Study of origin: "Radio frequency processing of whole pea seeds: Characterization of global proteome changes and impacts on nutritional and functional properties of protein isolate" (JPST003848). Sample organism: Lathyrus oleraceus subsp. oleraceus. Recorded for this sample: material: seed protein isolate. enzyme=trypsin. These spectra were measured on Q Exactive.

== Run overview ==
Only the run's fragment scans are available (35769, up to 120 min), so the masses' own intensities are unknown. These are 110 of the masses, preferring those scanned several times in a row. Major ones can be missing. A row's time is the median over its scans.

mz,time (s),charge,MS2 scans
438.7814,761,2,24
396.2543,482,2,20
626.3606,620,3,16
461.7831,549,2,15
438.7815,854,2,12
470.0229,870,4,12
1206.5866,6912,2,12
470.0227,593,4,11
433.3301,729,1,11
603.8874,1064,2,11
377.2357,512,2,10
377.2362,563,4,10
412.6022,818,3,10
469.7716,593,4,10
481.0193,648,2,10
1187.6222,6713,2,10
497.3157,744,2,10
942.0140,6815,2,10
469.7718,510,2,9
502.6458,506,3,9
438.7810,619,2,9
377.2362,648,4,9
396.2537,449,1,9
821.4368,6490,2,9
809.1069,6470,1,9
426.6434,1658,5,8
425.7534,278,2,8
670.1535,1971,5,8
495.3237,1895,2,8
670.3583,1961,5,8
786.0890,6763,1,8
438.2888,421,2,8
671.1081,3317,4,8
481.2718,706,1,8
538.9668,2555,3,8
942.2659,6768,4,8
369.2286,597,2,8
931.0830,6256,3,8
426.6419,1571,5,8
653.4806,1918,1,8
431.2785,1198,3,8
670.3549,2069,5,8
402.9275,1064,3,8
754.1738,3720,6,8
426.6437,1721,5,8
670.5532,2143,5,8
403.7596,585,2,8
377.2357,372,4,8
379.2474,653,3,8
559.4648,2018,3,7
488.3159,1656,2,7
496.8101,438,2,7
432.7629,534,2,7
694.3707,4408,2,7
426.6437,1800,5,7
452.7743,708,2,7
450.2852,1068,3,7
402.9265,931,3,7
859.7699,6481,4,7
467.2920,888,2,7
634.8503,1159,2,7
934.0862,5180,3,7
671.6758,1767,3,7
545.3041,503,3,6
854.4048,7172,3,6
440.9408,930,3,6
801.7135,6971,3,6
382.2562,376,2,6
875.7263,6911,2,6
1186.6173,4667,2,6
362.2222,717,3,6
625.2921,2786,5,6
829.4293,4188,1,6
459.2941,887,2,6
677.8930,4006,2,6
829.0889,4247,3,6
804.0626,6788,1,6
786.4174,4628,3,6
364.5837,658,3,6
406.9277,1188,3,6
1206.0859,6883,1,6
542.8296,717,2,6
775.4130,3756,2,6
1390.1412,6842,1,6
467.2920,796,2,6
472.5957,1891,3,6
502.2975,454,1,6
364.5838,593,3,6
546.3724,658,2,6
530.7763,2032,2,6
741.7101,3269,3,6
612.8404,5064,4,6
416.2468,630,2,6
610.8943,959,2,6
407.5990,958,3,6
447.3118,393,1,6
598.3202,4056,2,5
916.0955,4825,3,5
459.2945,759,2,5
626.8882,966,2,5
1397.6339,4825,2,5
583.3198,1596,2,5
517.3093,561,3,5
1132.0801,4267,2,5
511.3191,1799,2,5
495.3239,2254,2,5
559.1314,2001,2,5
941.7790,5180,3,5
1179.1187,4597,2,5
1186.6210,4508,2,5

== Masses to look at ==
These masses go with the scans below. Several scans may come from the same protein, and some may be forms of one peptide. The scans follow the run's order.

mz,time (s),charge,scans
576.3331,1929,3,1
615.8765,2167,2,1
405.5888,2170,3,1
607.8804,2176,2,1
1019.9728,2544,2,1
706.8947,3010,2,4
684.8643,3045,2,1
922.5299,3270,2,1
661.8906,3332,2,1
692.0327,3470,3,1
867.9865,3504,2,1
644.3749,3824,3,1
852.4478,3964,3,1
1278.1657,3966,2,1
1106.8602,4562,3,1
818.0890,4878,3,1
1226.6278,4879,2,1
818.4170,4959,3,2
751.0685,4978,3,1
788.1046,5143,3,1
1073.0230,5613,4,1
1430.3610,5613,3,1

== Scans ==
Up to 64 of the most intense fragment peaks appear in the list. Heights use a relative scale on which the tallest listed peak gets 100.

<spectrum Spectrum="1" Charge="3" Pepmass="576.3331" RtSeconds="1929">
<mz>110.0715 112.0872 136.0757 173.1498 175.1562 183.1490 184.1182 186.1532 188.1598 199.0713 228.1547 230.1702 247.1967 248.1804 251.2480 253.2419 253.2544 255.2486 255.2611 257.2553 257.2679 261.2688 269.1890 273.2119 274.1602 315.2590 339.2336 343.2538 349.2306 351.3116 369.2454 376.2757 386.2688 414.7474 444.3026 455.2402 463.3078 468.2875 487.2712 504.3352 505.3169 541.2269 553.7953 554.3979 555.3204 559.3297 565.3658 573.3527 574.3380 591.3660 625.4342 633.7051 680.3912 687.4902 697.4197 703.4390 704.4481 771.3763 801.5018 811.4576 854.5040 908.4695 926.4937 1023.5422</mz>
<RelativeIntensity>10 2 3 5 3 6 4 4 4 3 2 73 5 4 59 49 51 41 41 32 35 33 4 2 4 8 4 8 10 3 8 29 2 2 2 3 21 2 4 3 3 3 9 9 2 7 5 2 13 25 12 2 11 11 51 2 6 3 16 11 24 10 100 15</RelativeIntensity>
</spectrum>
Peak labels:
- 376.2757: y1+ +K(+229.16)
- 463.3078: y2+ +S
- 591.3660: y3+ +Q
- 704.4481: y4+ +I
- 801.5018: y5+ +P
- 386.2688: b1+ +(+229.16)-R
- 697.4197: b4+ +PVD
- 811.4576: b5+ +N
- 926.4937: b6+ +D
- 1023.5422: b7+ +P
- 573.3527: y3-H2O+
- 574.3380: y3-NH3+
- 565.3658: b3-NH3+
- 680.3912: b4-NH3+
- 554.3979: a3+
- 541.2269: int. PVDND
- 112.0872: imm(R-NH3)
- 230.1702: cleaved tag
Suggested sequence: (+229.16)-RPVDNDPIQSK(+229.16) 99%

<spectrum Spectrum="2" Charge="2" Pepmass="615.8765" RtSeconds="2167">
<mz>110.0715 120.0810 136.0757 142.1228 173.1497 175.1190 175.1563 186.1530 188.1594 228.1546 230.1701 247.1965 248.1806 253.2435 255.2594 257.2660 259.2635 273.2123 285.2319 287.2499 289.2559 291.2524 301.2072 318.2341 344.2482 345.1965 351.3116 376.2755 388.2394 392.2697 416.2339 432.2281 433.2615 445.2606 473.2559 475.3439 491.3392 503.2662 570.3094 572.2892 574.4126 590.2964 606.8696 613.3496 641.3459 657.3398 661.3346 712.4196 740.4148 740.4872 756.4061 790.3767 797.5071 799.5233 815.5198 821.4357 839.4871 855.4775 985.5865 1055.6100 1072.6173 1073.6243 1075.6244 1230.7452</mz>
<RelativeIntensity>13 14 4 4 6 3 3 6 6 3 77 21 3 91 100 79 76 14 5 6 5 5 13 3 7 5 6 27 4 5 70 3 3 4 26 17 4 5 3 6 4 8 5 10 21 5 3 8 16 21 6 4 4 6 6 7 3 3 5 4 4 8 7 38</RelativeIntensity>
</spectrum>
Peak labels:
- 376.2755: y1+ +K(+229.16)
- 475.3439: y2+ +V
- 574.4126: y3+ +V
- 815.5198: y6+ +GP(+15.99)A
- 301.2072: b1+ +(+229.16)-A
- 416.2339: b2+ +D
- 473.2559: b3+ +G
- 657.3398: b5+ +P(+15.99)A
- 756.4061: b6+ +V
- 855.4775: b7+ +V
- 273.2123: a1+
- 388.2394: a2+
- 445.2606: a3+
- 606.8696: p-H2O++
- 1230.7452: p+
- 230.1701: cleaved tag
Suggested sequence: (+229.16)-ADGP(+15.99)AVVK(+229.16) 65%; else something else 35%

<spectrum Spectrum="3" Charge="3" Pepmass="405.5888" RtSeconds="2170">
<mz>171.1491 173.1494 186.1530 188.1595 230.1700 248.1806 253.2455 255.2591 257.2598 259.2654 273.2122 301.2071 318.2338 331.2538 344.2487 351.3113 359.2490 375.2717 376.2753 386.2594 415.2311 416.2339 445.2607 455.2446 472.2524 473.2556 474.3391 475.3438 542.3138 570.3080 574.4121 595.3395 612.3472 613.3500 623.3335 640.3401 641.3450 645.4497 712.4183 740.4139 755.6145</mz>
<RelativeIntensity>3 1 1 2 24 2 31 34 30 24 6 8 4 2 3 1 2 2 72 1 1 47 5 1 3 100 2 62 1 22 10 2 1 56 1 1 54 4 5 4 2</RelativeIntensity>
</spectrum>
Peak labels:
- 376.2753: y1+ +K(+229.16)
- 475.3438: y2+ +V
- 574.4121: y3+ +V
- 645.4497: y4+ +A
- 301.2071: b1+ +(+229.16)-A
- 416.2339: b2+ +D
- 473.2556: b3+ +G
- 570.3080: b4+ +P
- 641.3450: b5+ +A
- 740.4139: b6+ +V
- 359.2490: y1-NH3+
- 455.2446: b3-H2O+
- 623.3335: b5-H2O+
- 273.2122: a1+
- 445.2607: a3+
- 542.3138: a4+
- 613.3500: a5+
- 712.4183: a6+
- 230.1700: cleaved tag
Suggested sequence: (+229.16)-ADGPAVVK(+229.16) 99%

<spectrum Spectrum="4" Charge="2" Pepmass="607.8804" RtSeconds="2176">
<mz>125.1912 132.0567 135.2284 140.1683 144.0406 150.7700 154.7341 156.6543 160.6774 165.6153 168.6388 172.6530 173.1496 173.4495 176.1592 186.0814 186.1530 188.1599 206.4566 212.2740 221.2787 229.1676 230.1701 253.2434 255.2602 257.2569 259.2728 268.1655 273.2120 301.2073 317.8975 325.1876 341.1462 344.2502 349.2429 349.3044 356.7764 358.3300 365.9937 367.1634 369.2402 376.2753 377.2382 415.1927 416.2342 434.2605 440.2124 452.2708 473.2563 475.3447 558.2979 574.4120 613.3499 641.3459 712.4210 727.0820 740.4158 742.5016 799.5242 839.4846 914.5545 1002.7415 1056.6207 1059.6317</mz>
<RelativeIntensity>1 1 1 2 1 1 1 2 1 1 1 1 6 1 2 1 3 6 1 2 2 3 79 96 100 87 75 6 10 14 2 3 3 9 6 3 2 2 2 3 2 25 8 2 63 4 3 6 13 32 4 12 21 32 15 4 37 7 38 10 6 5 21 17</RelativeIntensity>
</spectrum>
Same neutral mass as scan 3, at another charge and at about the same time. The peaks in common include scan 3's b1+, b2+, b3+, b5+, b6+, y1+, y2+ and y3+.
Peak labels:
- 376.2753: y1+ +K(+229.16)
- 475.3447: y2+ +V
- 574.4120: y3+ +V
- 742.5016: y5+ +PA
- 799.5242: y6+ +G
- 914.5545: y7+ +D
- 301.2073: b1+ +(+229.16)-A
- 416.2342: b2+ +D
- 473.2563: b3+ +G
- 641.3459: b5+ +PA
- 740.4158: b6+ +V
- 839.4846: b7+ +V
- 273.2120: a1+
- 613.3499: a5+
- 712.4210: a6+
- 268.1655: int. PAV
- 325.1876: int. GPAV
- 341.1462: int. DGPA
- 230.1701: cleaved tag
Suggested sequence: (+229.16)-ADGPAVVK(+229.16) 99%

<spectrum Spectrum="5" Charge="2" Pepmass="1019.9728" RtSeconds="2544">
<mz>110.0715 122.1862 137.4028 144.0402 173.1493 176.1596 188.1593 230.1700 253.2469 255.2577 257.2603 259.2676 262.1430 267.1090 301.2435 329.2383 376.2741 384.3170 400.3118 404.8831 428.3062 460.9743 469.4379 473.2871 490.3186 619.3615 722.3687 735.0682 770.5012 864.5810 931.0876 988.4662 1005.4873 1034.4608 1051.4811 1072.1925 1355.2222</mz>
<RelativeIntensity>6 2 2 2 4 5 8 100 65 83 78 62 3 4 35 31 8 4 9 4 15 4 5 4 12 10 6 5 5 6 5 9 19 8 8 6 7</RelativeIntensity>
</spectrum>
Peak labels: none made
Suggested sequence: unidentified

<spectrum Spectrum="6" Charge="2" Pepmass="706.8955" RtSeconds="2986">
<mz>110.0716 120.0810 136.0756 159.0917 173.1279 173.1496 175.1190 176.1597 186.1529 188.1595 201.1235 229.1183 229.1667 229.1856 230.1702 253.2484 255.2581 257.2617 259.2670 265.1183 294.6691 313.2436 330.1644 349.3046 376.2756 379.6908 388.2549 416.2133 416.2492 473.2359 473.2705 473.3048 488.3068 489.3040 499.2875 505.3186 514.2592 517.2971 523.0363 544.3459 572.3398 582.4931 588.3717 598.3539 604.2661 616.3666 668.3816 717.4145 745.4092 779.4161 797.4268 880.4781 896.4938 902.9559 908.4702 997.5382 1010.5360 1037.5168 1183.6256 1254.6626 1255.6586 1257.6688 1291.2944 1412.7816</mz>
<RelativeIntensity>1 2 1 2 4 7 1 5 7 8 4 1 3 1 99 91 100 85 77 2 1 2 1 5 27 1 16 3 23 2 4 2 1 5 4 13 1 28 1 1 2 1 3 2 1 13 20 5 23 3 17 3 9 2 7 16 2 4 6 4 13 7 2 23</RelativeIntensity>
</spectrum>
Peak labels:
- 376.2756: y1+ +K(+229.16)
- 505.3186: y2+ +E
- 668.3816: y3+ +Y
- 797.4268: y4+ +E
- 896.4938: y5+ +V
- 997.5382: y6+ +T
- 416.2492: b1+ +(+229.16)-W
- 517.2971: b2+ +T
- 616.3666: b3+ +V
- 745.4092: b4+ +E
- 908.4702: b5+ +Y
- 1037.5168: b6+ +E
- 779.4161: y4-H2O+
- 499.2875: b2-H2O+
- 598.3539: b3-H2O+
- 388.2549: a1+
- 489.3040: a2+
- 588.3717: a3+
- 717.4145: a4+
- 880.4781: a5+
- 1412.7816: p+
- 330.1644: int. TVE
- 136.0756: imm(Y)
- 159.0917: imm(W)
- 230.1702: cleaved tag
Suggested sequence: (+229.16)-WTVEYEK(+229.16) 99%

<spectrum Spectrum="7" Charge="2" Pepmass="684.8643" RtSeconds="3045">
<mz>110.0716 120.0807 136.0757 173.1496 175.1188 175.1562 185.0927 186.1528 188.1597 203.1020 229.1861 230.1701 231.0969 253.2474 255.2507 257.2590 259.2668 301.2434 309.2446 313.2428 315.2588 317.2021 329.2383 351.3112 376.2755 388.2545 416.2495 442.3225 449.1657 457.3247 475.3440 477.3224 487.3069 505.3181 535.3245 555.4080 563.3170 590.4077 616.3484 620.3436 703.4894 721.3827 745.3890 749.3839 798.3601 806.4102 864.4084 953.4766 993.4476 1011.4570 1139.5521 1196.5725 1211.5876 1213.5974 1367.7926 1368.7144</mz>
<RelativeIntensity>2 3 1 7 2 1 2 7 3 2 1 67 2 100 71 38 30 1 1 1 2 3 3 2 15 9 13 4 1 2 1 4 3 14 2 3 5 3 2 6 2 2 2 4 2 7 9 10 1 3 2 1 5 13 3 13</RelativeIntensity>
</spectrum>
Peak labels:
- 376.2755: y1+ +K(+229.16)
- 505.3181: y2+ +E
- 806.4102: y5+ +GED
- 953.4766: y6+ +F
- 416.2495: b1+ +(+229.16)-W
- 563.3170: b2+ +F
- 620.3436: b3+ +G
- 749.3839: b4+ +E
- 864.4084: b5+ +D
- 993.4476: b6+ +E
- 487.3069: y2-H2O+
- 388.2545: a1+
- 535.3245: a2+
- 721.3827: a4+
- 1368.7144: p+
- 120.0807: imm(F)
- 230.1701: cleaved tag
Suggested sequence: (+229.16)-WFGEDEK(+229.16) 99%

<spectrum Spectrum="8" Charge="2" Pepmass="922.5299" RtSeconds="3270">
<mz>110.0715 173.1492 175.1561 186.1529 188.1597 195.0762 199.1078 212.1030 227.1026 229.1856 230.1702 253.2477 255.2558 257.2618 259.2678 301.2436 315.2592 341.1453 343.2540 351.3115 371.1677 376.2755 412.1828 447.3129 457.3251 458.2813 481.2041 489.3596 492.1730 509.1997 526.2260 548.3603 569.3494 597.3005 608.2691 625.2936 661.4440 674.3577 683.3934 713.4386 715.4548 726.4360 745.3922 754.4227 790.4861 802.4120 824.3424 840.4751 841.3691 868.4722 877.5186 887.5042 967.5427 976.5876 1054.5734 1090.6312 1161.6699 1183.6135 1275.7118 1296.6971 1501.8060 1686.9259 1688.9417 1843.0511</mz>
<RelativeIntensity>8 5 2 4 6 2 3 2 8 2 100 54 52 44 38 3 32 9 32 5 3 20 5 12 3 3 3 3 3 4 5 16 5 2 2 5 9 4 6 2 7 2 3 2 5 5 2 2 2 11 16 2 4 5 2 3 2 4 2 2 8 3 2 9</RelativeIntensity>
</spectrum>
Peak labels:
- 376.2755: y1+ +K(+229.16)
- 447.3129: y2+ +A
- 548.3603: y3+ +T
- 661.4440: y4+ +I
- 790.4861: y5+ +E
- 877.5186: y6+ +S
- 976.5876: y7+ +V
- 1090.6312: y8+ +N
- 1161.6699: y9+ +A
- 1275.7118: y10+ +N
- 1501.8060: y12+ +PE
- 343.2540: b1+ +(+229.16)-L
- 569.3494: b3+ +PE
- 683.3934: b4+ +N
- 754.4227: b5+ +A
- 868.4722: b6+ +N
- 967.5427: b7+ +V
- 1054.5734: b8+ +S
- 1183.6135: b9+ +E
- 1296.6971: b10+ +I
- 315.2592: a1+
- 726.4360: a5+
- 840.4751: a6+
- 341.1453: int. PEN
- 412.1828: int. PENA
- 526.2260: int. PENAN
- 625.2936: int. PENANV
- 230.1702: cleaved tag
Suggested sequence: (+229.16)-LPENANVSEITAK(+229.16) 99%

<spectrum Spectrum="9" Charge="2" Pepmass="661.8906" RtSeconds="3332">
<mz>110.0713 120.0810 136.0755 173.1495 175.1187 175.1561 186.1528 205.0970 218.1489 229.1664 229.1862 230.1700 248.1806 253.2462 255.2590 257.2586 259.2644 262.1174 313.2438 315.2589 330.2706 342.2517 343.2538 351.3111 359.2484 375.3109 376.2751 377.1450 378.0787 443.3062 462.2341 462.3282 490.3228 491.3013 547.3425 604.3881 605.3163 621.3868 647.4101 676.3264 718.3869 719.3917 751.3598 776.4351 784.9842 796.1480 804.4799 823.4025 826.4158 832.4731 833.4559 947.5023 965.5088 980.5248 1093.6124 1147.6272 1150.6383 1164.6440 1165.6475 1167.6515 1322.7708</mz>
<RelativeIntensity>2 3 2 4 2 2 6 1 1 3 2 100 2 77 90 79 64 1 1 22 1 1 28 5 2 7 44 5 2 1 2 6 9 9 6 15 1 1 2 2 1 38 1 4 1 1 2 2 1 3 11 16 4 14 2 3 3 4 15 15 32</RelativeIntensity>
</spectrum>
Peak labels:
- 376.2751: y1+ +K(+229.16)
- 491.3013: y2+ +D
- 604.3881: y3+ +I
- 776.4351: y5+ +GD
- 833.4559: y6+ +G
- 980.5248: y7+ +F
- 343.2538: b1+ +(+229.16)-L
- 490.3228: b2+ +F
- 547.3425: b3+ +G
- 719.3917: b5+ +GD
- 832.4731: b6+ +I
- 947.5023: b7+ +D
- 359.2484: y1-NH3+
- 315.2589: a1+
- 462.3282: a2+
- 804.4799: a6+
- 1322.7708: p+
- 262.1174: int. FGG
- 377.1450: int. FGGD
- 120.0810: imm(F)
- 230.1700: cleaved tag
Suggested sequence: (+229.16)-LFGGDIDK(+229.16) 95%

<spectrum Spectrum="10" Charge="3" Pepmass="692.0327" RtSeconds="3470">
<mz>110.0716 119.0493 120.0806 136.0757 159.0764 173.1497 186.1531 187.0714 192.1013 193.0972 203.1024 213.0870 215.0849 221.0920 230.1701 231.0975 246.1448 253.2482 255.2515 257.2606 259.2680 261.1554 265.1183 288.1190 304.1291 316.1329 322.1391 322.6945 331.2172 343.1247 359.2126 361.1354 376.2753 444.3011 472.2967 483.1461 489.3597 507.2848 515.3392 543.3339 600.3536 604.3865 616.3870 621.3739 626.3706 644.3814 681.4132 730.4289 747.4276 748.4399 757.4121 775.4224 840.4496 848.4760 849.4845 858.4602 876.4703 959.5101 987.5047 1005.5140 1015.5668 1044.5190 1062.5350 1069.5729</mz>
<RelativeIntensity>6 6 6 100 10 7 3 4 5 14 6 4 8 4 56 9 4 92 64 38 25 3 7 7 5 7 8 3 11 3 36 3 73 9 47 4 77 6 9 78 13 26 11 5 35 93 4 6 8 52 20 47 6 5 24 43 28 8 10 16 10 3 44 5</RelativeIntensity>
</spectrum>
Peak labels:
- 376.2753: y1+ +K(+229.16)
- 489.3597: y2+ +L
- 604.3865: y3+ +D
- 748.4399: y5+ +GS
- 849.4845: y6+ +T
- 1069.5729: y8+ +GY
- 359.2126: b1+ +(+229.16)-E
- 472.2967: b2+ +L
- 543.3339: b3+ +A
- 644.3814: b4+ +T
- 775.4224: b5+ +M
- 876.4703: b6+ +T
- 1005.5140: b7+ +E
- 1062.5350: b8+ +G
- 730.4289: y5-H2O+
- 626.3706: b4-H2O+
- 757.4121: b5-H2O+
- 858.4602: b6-H2O+
- 987.5047: b7-H2O+
- 1044.5190: b8-H2O+
- 331.2172: a1+
- 444.3011: a2+
- 515.3392: a3+
- 616.3870: a4+
- 747.4276: a5+
- 848.4760: a6+
- 159.0764: int. TG
- 187.0714: int. EG
- 193.0972: int. GY-CO
- 203.1024: int. TE-CO
- 213.0870: int. TE-H2O
- 221.0920: int. GY
- 231.0975: int. TE
- 265.1183: int. YT
- 288.1190: int. TEG
- 304.1291: int. GYT-H2O
- 322.1391: int. GYT
- 361.1354: int. TGSD
- 136.0757: imm(Y)
- 230.1701: cleaved tag
Suggested sequence: (+229.16)-ELATMTEGYTGSDLK(+229.16) 99%

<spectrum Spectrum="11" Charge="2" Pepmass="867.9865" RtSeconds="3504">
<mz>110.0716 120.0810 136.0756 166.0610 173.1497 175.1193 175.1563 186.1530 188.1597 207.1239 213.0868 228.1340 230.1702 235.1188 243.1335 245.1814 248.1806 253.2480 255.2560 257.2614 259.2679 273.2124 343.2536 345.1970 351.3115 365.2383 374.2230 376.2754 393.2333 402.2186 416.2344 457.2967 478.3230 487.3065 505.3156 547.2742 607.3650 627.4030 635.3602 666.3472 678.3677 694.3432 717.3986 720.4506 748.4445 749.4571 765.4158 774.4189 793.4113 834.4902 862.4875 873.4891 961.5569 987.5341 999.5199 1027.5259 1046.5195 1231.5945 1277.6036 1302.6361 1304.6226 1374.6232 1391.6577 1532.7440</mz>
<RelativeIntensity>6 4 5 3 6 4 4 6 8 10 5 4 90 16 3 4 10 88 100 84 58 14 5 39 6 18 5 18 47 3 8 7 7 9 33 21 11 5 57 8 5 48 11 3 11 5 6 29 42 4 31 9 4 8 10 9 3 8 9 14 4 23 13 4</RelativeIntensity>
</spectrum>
Peak labels:
- 376.2754: y1+ +K(+229.16)
- 505.3156: y2+ +E
- 717.3986: y4+ +PD
- 774.4189: y5+ +G
- 873.4891: y6+ +V
- 987.5341: y7+ +N
- 393.2333: b1+ +(+229.16)-Y
- 635.3602: b3+ +IE
- 748.4445: b4+ +I
- 862.4875: b5+ +N
- 961.5569: b6+ +V
- 487.3065: y2-H2O+
- 365.2383: a1+
- 478.3230: a2+
- 607.3650: a3+
- 720.4506: a4+
- 834.4902: a5+
- 136.0756: imm(Y)
- 230.1702: cleaved tag
Suggested sequence: (+229.16)-YIEINVGPDEK(+229.16) 99%

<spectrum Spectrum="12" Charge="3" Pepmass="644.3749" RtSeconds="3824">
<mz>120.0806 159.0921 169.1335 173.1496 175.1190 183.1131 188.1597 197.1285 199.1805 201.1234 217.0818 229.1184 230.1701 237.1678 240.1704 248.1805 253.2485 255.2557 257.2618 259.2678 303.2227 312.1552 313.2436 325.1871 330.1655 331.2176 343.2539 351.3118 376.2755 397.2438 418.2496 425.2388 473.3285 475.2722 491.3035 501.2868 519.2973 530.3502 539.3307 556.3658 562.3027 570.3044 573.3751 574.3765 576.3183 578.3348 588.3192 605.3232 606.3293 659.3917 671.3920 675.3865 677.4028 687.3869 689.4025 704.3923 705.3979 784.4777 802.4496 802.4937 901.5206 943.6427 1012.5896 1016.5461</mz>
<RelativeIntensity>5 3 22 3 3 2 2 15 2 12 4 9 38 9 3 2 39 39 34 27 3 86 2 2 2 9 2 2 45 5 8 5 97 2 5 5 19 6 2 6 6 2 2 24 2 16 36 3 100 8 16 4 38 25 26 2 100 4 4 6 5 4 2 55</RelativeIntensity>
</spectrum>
Peak labels:
- 376.2755: y1+ +K(+229.16)
- 473.3285: y2+ +P
- 237.1678: y2++
- 574.3765: y3+ +T
- 689.4025: y4+ +D
- 802.4937: y5+ +L
- 331.2176: b1+ +(+229.16)-T
- 418.2496: b2+ +S
- 519.2973: b3+ +T
- 606.3293: b4+ +S
- 705.3979: b5+ +V
- 802.4496: b6+ +P
- 901.5206: b7+ +V
- 1016.5461: b8+ +D
- 556.3658: y3-H2O+
- 671.3920: y4-H2O+
- 784.4777: y5-H2O+
- 1012.5896: y7-H2O+
- 501.2868: b3-H2O+
- 588.3192: b4-H2O+
- 687.3869: b5-H2O+
- 303.2227: a1+
- 491.3035: a3+
- 578.3348: a4+
- 677.4028: a5+
- 169.1335: int. VP-CO
- 197.1285: int. VP
- 201.1234: int. DI-CO
- 217.0818: int. DT
- 229.1184: int. DI
- 312.1552: int. PVD
- 330.1655: int. LDT
- 425.2388: int. PVDI
- 230.1701: cleaved tag
Suggested sequence: (+229.16)-TSTSVPVDILDTPK(+229.16) 99%

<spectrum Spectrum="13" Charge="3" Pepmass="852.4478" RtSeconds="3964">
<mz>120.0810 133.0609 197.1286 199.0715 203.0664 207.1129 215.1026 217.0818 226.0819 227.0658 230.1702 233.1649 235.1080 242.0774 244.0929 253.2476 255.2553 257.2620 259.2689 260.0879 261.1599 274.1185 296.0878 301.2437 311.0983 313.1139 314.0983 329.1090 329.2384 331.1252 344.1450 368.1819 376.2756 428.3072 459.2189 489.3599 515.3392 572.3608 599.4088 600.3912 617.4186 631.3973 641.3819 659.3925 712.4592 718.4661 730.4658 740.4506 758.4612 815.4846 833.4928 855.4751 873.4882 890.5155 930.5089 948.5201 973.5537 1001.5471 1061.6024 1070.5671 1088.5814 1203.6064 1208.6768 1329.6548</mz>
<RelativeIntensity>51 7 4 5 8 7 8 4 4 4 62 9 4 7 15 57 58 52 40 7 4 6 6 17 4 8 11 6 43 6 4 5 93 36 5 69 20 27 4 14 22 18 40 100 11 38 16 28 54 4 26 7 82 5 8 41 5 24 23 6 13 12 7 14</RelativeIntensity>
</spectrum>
Peak labels:
- 376.2756: y1+ +K(+229.16)
- 489.3599: y2+ +L
- 617.4186: y3+ +Q
- 718.4661: y4+ +T
- 833.4928: y5+ +D
- 948.5201: y6+ +D
- 1061.6024: y7+ +L
- 1208.6768: y8+ +F
- 329.2384: b1+ +(+229.16)-V
- 428.3072: b2+ +V
- 515.3392: b3+ +S
- 572.3608: b4+ +G
- 659.3925: b5+ +S
- 758.4612: b6+ +V
- 873.4882: b7+ +D
- 1001.5471: b8+ +Q
- 1088.5814: b9+ +S
- 1203.6064: b10+ +D
- 599.4088: y3-H2O+
- 600.3912: y3-NH3+
- 815.4846: y5-H2O+
- 930.5089: y6-H2O+
- 641.3819: b5-H2O+
- 740.4506: b6-H2O+
- 855.4751: b7-H2O+
- 1070.5671: b9-H2O+
- 1329.6548: b12-H2O+
- 301.2437: a1+
- 631.3973: a5+
- 730.4658: a6+
- 973.5537: a8+
- 199.0715: int. DT-H2O
- 203.0664: int. SD
- 207.1129: int. SF-CO
- 215.1026: int. VD
- 217.0818: int. DT
- 233.1649: int. FL-CO
- 235.1080: int. SF
- 242.0774: int. SDG-H2O
- 244.0929: int. DQ
- 260.0879: int. SDG
- 261.1599: int. FL
- 313.1139: int. DQS-H2O
- 331.1252: int. DQS
- 344.1450: int. LDD
- 120.0810: imm(F)
- 230.1702: cleaved tag
Suggested sequence: (+229.16)-VVSGSVDQSDGSFLDDTQLK(+229.16) 99%

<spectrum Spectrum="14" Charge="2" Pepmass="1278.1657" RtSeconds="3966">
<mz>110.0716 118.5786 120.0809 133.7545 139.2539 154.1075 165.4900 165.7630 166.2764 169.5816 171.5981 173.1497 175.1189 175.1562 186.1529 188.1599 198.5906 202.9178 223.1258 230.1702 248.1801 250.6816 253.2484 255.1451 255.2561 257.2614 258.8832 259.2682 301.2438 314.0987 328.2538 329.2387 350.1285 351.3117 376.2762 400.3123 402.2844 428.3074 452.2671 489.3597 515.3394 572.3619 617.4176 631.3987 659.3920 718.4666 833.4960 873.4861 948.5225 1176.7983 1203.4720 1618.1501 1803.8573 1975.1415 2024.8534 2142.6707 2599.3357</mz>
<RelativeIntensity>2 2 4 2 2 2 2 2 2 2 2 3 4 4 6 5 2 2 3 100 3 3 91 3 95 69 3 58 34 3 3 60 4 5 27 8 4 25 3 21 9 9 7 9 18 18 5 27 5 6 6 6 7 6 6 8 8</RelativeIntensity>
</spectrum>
The same neutral mass as scan 13, in a different charge state and at about the same time. The peaks in common include that scan's b5+, b7+, y1+, y2+, y3+, y4+, y5+ and y6+.
Peak labels:
- 376.2762: y1+ +K(+229.16)
- 489.3597: y2+ +L
- 617.4176: y3+ +Q
- 718.4666: y4+ +T
- 833.4960: y5+ +D
- 948.5225: y6+ +D
- 329.2387: b1+ +(+229.16)-V
- 428.3074: b2+ +V
- 515.3394: b3+ +S
- 572.3619: b4+ +G
- 659.3920: b5+ +S
- 873.4861: b7+ +VD
- 301.2438: a1+
- 400.3123: a2+
- 631.3987: a5+
- 120.0809: imm(F)
- 230.1702: cleaved tag
Suggested sequence: (+229.16)-VVSGSVDQSDGSFLDDTQLK(+229.16) 99%

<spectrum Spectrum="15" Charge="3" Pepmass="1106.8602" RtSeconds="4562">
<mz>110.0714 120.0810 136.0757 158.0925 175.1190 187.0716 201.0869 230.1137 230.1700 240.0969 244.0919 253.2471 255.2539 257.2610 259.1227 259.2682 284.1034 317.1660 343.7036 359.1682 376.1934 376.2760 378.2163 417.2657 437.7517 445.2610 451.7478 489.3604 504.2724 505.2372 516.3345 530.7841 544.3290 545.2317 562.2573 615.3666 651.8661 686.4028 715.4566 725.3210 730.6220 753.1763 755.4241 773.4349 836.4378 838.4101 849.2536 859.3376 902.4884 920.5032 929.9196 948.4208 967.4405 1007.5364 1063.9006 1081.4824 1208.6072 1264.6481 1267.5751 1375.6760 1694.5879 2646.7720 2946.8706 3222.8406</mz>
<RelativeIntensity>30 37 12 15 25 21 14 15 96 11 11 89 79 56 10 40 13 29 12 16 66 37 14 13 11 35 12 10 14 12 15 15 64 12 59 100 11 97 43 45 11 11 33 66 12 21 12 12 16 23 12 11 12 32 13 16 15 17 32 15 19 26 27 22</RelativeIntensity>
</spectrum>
Peak labels:
- 175.1190: y1+ +R
- 376.1934: y4+ +GGS
- 505.2372: y5+ +E
- 562.2573: y6+ +G
- 725.3210: y7+ +Y
- 838.4101: y8+ +L
- 967.4405: y9+ +E
- 1081.4824: y10+ +N
- 1267.5751: y11+ +W
- 445.2610: b2+ +(+229.16)-SQ
- 544.3290: b3+ +V
- 615.3666: b4+ +A
- 686.4028: b5+ +A
- 773.4349: b6+ +S
- 920.5032: b7+ +F
- 1007.5364: b8+ +S
- 1264.6481: b11+ +AEG
- 158.0925: y1-NH3+
- 359.1682: y4-NH3+
- 545.2317: y6-NH3+
- 755.4241: b6-H2O+
- 902.4884: b7-H2O+
- 1375.6760: b13-NH3+
- 417.2657: a2+
- 516.3345: a3+
- 187.0716: int. EG
- 201.0869: int. AE
- 230.1137: int. TQ
- 244.0919: int. NE
- 120.0810: imm(F)
- 136.0757: imm(Y)
- 230.1700: cleaved tag
Suggested sequence: (+229.16)-SQVAASFSAEGAGMGELTQWNELYGEGGSR 99%

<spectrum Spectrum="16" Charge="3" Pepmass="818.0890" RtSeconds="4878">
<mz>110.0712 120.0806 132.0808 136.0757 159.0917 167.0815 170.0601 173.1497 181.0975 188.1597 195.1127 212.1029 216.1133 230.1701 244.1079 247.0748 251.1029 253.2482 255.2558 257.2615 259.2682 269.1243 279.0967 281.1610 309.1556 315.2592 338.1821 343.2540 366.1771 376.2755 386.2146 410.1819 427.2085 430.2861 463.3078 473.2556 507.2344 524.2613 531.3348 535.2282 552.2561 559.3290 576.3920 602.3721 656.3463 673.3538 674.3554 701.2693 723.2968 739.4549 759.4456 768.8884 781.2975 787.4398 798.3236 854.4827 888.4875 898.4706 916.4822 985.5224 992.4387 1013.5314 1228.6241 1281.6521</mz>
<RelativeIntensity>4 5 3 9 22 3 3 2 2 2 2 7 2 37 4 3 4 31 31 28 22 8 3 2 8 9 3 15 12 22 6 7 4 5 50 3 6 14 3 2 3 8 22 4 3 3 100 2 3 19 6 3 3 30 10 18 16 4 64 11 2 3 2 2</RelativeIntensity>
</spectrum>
Peak labels:
- 376.2755: y1+ +K(+229.16)
- 463.3078: y2+ +S
- 576.3920: y3+ +L
- 739.4549: y4+ +Y
- 854.4827: y5+ +D
- 985.5224: y6+ +M
- 1228.6241: y8+ +GW
- 768.8884: y11++ +PPN
- 343.2540: b1+ +(+229.16)-I
- 430.2861: b2+ +S
- 559.3290: b3+ +E
- 674.3554: b4+ +D
- 787.4398: b5+ +I
- 916.4822: b6+ +E
- 1013.5314: b7+ +P
- 1281.6521: b10+ +PNG
- 656.3463: b4-H2O+
- 898.4706: b6-H2O+
- 315.2592: a1+
- 531.3348: a3+
- 759.4456: a5+
- 888.4875: a6+
- 195.1127: int. PP
- 212.1029: int. PN
- 216.1133: int. GW-CO
- 244.1079: int. GW
- 247.0748: int. MD
- 251.1029: int. DY-CO
- 269.1243: int. PNG
- 279.0967: int. DY
- 309.1556: int. PPN
- 366.1771: int. PPNG
- 552.2561: int. PPNGW
- 701.2693: int. PNGWMD
- 136.0757: imm(Y)
- 159.0917: imm(W)
- 230.1701: cleaved tag
Suggested sequence: (+229.16)-ISEDIEPPNGWMDYLSK(+229.16) 99%

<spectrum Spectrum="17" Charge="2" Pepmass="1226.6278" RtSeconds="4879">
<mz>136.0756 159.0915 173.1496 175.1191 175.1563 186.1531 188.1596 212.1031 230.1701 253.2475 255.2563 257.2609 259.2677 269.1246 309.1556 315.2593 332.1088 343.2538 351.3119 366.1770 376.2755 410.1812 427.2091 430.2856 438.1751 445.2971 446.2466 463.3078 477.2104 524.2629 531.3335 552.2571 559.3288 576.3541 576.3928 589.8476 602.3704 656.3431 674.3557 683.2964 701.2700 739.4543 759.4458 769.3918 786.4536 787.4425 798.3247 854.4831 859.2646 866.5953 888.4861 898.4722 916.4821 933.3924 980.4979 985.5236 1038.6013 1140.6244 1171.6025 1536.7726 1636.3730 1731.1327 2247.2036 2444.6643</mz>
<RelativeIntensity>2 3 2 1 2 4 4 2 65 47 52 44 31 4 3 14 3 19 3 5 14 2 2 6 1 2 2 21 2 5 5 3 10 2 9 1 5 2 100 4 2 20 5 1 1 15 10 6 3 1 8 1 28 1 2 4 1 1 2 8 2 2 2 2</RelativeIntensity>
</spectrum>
Same neutral mass as scan 16, in a different charge state and at about the same time. Shared peaks include scan 16's b5+, b6+, y1+, y2+, y3+, y4+, y5+ and y6+.
Peak labels:
- 376.2755: y1+ +K(+229.16)
- 463.3078: y2+ +S
- 576.3928: y3+ +L
- 739.4543: y4+ +Y
- 854.4831: y5+ +D
- 985.5236: y6+ +M
- 1171.6025: y7+ +W
- 1536.7726: y11+
- 343.2538: b1+ +(+229.16)-I
- 430.2856: b2+ +S
- 559.3288: b3+ +E
- 674.3557: b4+ +D
- 787.4425: b5+ +I
- 916.4821: b6+ +E
- 445.2971: y2-H2O+
- 656.3431: b4-H2O+
- 898.4722: b6-H2O+
- 315.2593: a1+
- 531.3335: a3+
- 759.4458: a5+
- 888.4861: a6+
- 212.1031: int. PN
- 269.1246: int. PNG
- 309.1556: int. PPN
- 332.1088: int. SED
- 366.1770: int. PPNG
- 552.2571: int. PPNGW
- 683.2964: int. PPNGWM
- 701.2700: int. PNGWMD
- 136.0756: imm(Y)
- 159.0915: imm(W)
- 230.1701: cleaved tag
Suggested sequence: (+229.16)-ISEDIEPPNGWMDYLSK(+229.16) 99%

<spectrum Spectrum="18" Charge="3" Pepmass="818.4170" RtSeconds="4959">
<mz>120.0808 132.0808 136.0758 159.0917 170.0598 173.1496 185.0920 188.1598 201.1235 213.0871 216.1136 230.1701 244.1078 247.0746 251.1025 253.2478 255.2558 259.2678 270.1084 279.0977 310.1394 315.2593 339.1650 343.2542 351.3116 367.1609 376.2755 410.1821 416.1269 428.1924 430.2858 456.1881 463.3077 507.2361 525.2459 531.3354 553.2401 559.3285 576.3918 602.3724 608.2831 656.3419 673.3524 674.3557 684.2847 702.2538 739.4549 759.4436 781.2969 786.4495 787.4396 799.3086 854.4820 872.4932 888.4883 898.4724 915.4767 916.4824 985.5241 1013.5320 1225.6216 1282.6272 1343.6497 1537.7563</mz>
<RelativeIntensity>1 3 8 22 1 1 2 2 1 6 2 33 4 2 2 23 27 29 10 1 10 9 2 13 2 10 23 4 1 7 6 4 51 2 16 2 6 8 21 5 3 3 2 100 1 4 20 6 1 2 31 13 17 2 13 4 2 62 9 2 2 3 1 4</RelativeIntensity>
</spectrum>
Compared with scan 16, this peptide measures about 0.98 Da heavier. Shared peaks include that scan's b6+, b7+, y1+, y2+, y3+, y4+, y5+ and y6+. Shifted by that mass: scan 16's b10+ to 1282.6272.
Peak labels:
- 376.2755: y1+ +K(+229.16)
- 463.3077: y2+ +S
- 576.3918: y3+ +L
- 739.4549: y4+ +Y
- 854.4820: y5+ +D
- 985.5241: y6+ +M
- 1343.6497: y9+ +N(+0.98)GW
- 1537.7563: y11+ +PP
- 343.2542: b1+ +(+229.16)-I
- 430.2858: b2+ +S
- 559.3285: b3+ +E
- 674.3557: b4+ +D
- 787.4396: b5+ +I
- 916.4824: b6+ +E
- 1013.5320: b7+ +P
- 1225.6216: b9+ +PN(+0.98)
- 1282.6272: b10+ +G
- 656.3419: b4-H2O+
- 898.4724: b6-H2O+
- 315.2593: a1+
- 531.3354: a3+
- 759.4436: a5+
- 888.4883: a6+
- 185.0920: int. PN(+0.98)-CO
- 201.1235: int. LS
- 213.0871: int. PN(+0.98)
- 216.1136: int. GW-CO
- 244.1078: int. GW
- 247.0746: int. MD
- 251.1025: int. DY-CO
- 270.1084: int. PN(+0.98)G
- 279.0977: int. DY
- 310.1394: int. PPN(+0.98)
- 367.1609: int. PPN(+0.98)G
- 456.1881: int. PN(+0.98)GW
- 553.2401: int. PPN(+0.98)GW
- 684.2847: int. PPN(+0.98)GWM
- 702.2538: int. PN(+0.98)GWMD
- 136.0758: imm(Y)
- 159.0917: imm(W)
- 230.1701: cleaved tag
Suggested sequence: (+229.16)-ISEDIEPPN(+0.98)GWMDYLSK(+229.16) 98%

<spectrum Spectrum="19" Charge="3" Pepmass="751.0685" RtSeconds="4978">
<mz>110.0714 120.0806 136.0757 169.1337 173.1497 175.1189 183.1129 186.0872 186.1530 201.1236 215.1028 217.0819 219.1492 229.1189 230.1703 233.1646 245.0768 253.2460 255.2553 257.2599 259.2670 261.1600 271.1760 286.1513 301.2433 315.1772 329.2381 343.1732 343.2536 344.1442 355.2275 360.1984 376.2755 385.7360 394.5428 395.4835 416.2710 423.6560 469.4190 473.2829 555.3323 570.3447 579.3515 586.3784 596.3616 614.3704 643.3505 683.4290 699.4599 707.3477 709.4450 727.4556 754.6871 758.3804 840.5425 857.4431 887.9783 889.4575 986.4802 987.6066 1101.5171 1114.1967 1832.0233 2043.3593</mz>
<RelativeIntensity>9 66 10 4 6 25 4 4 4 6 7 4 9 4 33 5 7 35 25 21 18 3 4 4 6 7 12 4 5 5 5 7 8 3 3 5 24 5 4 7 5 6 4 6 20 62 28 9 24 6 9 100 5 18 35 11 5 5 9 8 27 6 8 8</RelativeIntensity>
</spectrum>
Peak labels:
- 175.1189: y1+ +R
- 360.1984: y3+ +GQ
- 473.2829: y4+ +L
- 707.3477: y6+ +SM(+15.99)
- 329.2381: b1+ +(+229.16)-V
- 416.2710: b2+ +S
- 614.3704: b4+ +PT
- 727.4556: b5+ +I
- 840.5425: b6+ +I
- 987.6066: b7+ +F
- 286.1513: y2-NH3+
- 343.1732: y3-NH3+
- 643.3505: y6-CH4SO+
- 758.3804: y7-CH4SO+
- 857.4431: y8-CH4SO+
- 1101.5171: y10-CH4SO+
- 596.3616: b4-H2O+
- 709.4450: b5-H2O+
- 301.2433: a1+
- 586.3784: a4+
- 699.4599: a5+
- 186.0872: int. GQ
- 201.1236: int. EV-CO
- 215.1028: int. VD
- 217.0819: int. DE-CO
- 229.1189: int. EV
- 233.1646: int. IF-CO
- 245.0768: int. DE
- 261.1600: int. IF
- 344.1442: int. VDE
- 120.0806: imm(F)
- 230.1703: cleaved tag
Suggested sequence: (+229.16)-VSPTIIFVDEVDSM(+15.99)LGQR 99%

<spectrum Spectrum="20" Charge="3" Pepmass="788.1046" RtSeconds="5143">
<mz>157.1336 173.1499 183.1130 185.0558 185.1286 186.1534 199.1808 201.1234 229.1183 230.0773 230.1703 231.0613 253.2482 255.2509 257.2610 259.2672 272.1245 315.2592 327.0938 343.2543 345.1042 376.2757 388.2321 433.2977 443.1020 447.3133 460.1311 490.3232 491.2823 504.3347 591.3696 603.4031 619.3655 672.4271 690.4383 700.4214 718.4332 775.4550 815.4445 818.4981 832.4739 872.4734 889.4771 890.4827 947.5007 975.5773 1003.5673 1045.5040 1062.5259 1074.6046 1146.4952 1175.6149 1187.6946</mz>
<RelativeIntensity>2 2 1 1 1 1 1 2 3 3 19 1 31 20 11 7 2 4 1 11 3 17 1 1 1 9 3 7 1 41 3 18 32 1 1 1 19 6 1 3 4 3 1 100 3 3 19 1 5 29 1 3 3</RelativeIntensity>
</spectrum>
Peak labels:
- 376.2757: y1+ +K(+229.16)
- 447.3133: y2+ +A
- 504.3347: y3+ +G
- 603.4031: y4+ +V
- 832.4739: y6+ +ND
- 947.5007: y7+ +D
- 1062.5259: y8+ +D
- 1175.6149: y9+ +L
- 872.4734: y15++
- 343.2543: b1+ +(+229.16)-I
- 490.3232: b2+ +F
- 619.3655: b3+ +E
- 718.4332: b4+ +V
- 775.4550: b5+ +G
- 890.4827: b6+ +D
- 1003.5673: b7+ +I
- 1074.6046: b8+ +A
- 1187.6946: b9+ +I
- 815.4445: y6-NH3+
- 1045.5040: y8-NH3+
- 700.4214: b4-H2O+
- 315.2592: a1+
- 591.3696: a3+
- 690.4383: a4+
- 975.5773: a7+
- 157.1336: int. IA-CO
- 185.1286: int. IA
- 201.1234: int. EV-CO
- 229.1183: int. EV
- 230.0773: int. DN
- 231.0613: int. DD
- 272.1245: int. VGD
- 345.1042: int. DDN
- 460.1311: int. DDND
- 230.1703: cleaved tag
Suggested sequence: (+229.16)-IFEVGDIAILDDNDVGAK(+229.16) 99%

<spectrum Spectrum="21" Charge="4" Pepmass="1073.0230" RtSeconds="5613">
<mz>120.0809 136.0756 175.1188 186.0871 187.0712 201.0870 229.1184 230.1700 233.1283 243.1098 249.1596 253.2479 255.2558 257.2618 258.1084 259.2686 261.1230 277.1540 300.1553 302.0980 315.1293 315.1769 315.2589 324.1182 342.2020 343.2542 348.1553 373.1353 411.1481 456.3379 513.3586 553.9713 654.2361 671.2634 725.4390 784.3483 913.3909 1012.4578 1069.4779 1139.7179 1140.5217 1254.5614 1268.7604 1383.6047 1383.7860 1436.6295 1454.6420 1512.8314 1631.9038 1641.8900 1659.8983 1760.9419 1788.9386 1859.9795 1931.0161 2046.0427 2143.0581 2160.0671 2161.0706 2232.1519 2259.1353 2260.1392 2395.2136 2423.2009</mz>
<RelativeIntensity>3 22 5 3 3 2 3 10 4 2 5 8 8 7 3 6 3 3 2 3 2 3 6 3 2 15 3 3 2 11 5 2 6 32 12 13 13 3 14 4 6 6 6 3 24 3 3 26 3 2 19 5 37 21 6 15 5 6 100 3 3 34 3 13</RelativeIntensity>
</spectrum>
Peak labels:
- 175.1188: y1+ +R
- 324.1182: y2+ +C[+45.9877]
- 411.1481: y3+ +S
- 671.2634: y5+ +PY
- 784.3483: y6+ +L
- 913.3909: y7+ +E
- 1012.4578: y8+ +V
- 1069.4779: y9+ +G
- 1140.5217: y10+ +A
- 1254.5614: y11+ +N
- 1383.6047: y12+ +E
- 1454.6420: y13+ +A
- 343.2542: b1+ +[+229.1629]-L
- 456.3379: b2+ +I
- 513.3586: b3+ +G
- 725.4390: b5+ +PD
- 1139.7179: b7+ +GK[+229.1629]
- 1268.7604: b8+ +E
- 1383.7860: b9+ +D
- 1512.8314: b10+ +E
- 1659.8983: b11+ +F
- 1788.9386: b12+ +E
- 1859.9795: b13+ +A
- 1931.0161: b14+ +A
- 2046.0427: b15+ +D
- 2161.0706: b16+ +D
- 2260.1392: b17+ +V
- 2423.2009: b18+ +Y
- 654.2361: y5-NH3+
- 1436.6295: y13-H2O+
- 1641.8900: b11-H2O+
- 2143.0581: b16-H2O+
- 315.2589: a1+
- 1631.9038: a11+
- 1760.9419: a12+
- 2232.1519: a17+
- 2395.2136: a18+
- 186.0871: int. NA
- 187.0712: int. AD
- 201.0870: int. EA
- 229.1184: int. LD
- 233.1283: int. PY-CO
- 243.1098: int. NAG
- 249.1596: int. YI-CO
- 258.1084: int. AAD
- 261.1230: int. PY
- 277.1540: int. YI
- 300.1553: int. LDA
- 302.0980: int. ADD
- 315.1293: int. AEN
- 342.2020: int. ILD
- 348.1553: int. FEA
- 373.1353: int. AADD
- 120.0809: imm(F)
- 136.0756: imm(Y)
- 230.1700: cleaved tag
Suggested sequence: [+229.1629]-LIGPDGK[+229.1629]EDEFEAADDVYILDAAENAGVELPYSC[+45.9877]R 90%

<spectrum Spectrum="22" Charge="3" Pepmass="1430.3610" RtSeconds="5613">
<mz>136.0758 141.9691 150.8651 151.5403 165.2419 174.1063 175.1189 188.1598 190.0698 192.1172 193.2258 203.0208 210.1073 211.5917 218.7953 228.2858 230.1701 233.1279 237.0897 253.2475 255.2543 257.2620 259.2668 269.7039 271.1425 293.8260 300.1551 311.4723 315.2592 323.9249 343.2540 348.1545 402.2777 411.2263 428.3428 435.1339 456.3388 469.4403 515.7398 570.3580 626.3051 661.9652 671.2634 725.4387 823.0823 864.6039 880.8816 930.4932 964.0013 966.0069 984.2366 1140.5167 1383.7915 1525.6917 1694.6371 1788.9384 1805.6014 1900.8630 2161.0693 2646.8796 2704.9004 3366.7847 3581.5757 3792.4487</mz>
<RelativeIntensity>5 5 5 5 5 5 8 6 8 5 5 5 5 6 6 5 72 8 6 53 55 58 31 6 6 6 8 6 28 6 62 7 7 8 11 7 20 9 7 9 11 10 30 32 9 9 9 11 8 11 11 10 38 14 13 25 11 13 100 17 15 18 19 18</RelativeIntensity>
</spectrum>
The same neutral mass as scan 21, at another charge and at about the same time. Shared peaks include that scan's b2+, b5+, b9+, b12+, b16+, y1+, y5+ and y10+.
Peak labels:
- 175.1189: y1+ +R
- 671.2634: y5+
- 1140.5167: y10+
- 343.2540: b1+ +[+229.1629]-L
- 456.3388: b2+ +I
- 725.4387: b5+ +GPD
- 570.3580: b7++ +GK[+229.1629]
- 1383.7915: b9+ +ED
- 1788.9384: b12+ +EFE
- 930.4932: b13++ +A
- 966.0069: b14++ +A
- 2161.0693: b16+ +DD
- 315.2592: a1+
- 428.3428: a2+
- 300.1551: int. LDA
- 348.1545: int. FEA
- 136.0758: imm(Y)
- 230.1701: cleaved tag
Suggested sequence: [+229.1629]-LIGPDGK[+229.1629]EDEFEAADDVYILDAAENAGVELPYSC[+45.9877]R 90%

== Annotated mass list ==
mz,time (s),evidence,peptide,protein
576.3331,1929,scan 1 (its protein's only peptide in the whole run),(+229.16)-RPVDNDPIQSK(+229.16),Glabrous enhancer-binding protein-like DBD domain-containing protein (A0A9D4WS63) (rests on one peptide)
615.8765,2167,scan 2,(+229.16)-ADGP(+15.99)AVVK(+229.16) (uncertain),"Bet v I/Major latex protein domain-containing protein (A0A9D5AQL9), if the peptide is right"
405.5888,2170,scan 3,(+229.16)-ADGPAVVK(+229.16),Bet v I/Major latex protein domain-containing protein (A0A9D5AQL9)
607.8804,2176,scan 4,(+229.16)-ADGPAVVK(+229.16),Bet v I/Major latex protein domain-containing protein (A0A9D5AQL9)
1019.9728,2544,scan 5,unknown,-
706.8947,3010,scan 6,(+229.16)-WTVEYEK(+229.16),Bet v I/Major latex protein domain-containing protein (A0A9D5AQL9)
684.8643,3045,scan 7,(+229.16)-WFGEDEK(+229.16),AAA+ ATPase domain-containing protein (A0A9D4VH48)
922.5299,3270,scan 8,(+229.16)-LPENANVSEITAK(+229.16),SHSP domain-containing protein (A0A9D4XL88)
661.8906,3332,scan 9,(+229.16)-LFGGDIDK(+229.16),Bet v I/Major latex protein domain-containing protein (A0A9D5AQL9)
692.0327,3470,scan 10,(+229.16)-ELATMTEGYTGSDLK(+229.16),AAA+ ATPase domain-containing protein (A0A9D4VH48)
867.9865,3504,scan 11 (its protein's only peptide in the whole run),(+229.16)-YIEINVGPDEK(+229.16),glutathione transferase (A0A9D4X606) (rests on one peptide)
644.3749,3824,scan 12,(+229.16)-TSTSVPVDILDTPK(+229.16),SHSP domain-containing protein (A0A9D4XL88)
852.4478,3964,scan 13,(+229.16)-VVSGSVDQSDGSFLDDTQLK(+229.16),Ferredoxin (A0A9D4VU09)
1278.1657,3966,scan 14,(+229.16)-VVSGSVDQSDGSFLDDTQLK(+229.16),Ferredoxin (A0A9D4VU09)
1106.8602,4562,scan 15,(+229.16)-SQVAASFSAEGAGMGELTQWNELYGEGGSR,AAA+ ATPase domain-containing protein (A0A9D4VH48)
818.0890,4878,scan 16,(+229.16)-ISEDIEPPNGWMDYLSK(+229.16),Bet v I/Major latex protein domain-containing protein (A0A9D5AQL9)
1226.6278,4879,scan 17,(+229.16)-ISEDIEPPNGWMDYLSK(+229.16),Bet v I/Major latex protein domain-containing protein (A0A9D5AQL9)
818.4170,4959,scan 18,(+229.16)-ISEDIEPPN(+0.98)GWMDYLSK(+229.16),Bet v I/Major latex protein domain-containing protein (A0A9D5AQL9)
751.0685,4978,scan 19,(+229.16)-VSPTIIFVDEVDSM(+15.99)LGQR,AAA+ ATPase domain-containing protein (A0A9D4VH48)
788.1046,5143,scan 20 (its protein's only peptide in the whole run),(+229.16)-IFEVGDIAILDDNDVGAK(+229.16),phenylalanine--tRNA ligase (A0A9D4X9V9) (rests on one peptide)
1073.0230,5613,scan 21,[+229.1629]-LIGPDGK[+229.1629]EDEFEAADDVYILDAAENAGVELPYSC[+45.9877]R,Ferredoxin (A0A9D4VU09)
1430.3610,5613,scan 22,[+229.1629]-LIGPDGK[+229.1629]EDEFEAADDVYILDAAENAGVELPYSC[+45.9877]R,Ferredoxin (A0A9D4VU09)

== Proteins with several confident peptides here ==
- Scans 3, 4, 6, 9, 16, 17 and 18: 4 peptides of Bet v I/Major latex protein domain-containing protein (KIW84_044613, A0A9D5AQL9). These scans cover residues 119-126 and 141-172 of its 190 residues. Scan 2 may belong here too.
- Scans 7, 10, 15 and 19: 4 peptides of AAA+ ATPase domain-containing protein (KIW84_070795, A0A9D4VH48). These scans cover residues 624-630, 642-659, 745-759 and 824-853 of its 862 residues.
- Scans 8 and 12: 2 peptides of SHSP domain-containing protein (KIW84_045663, A0A9D4XL88). These scans cover residues 33-46 and 109-121 of its 148 residues.
- Scans 13, 14, 21 and 22: 2 peptides of Ferredoxin (KIW84_074410, A0A9D4VU09). These scans cover residues 65-99 and 110-129 of its 155 residues.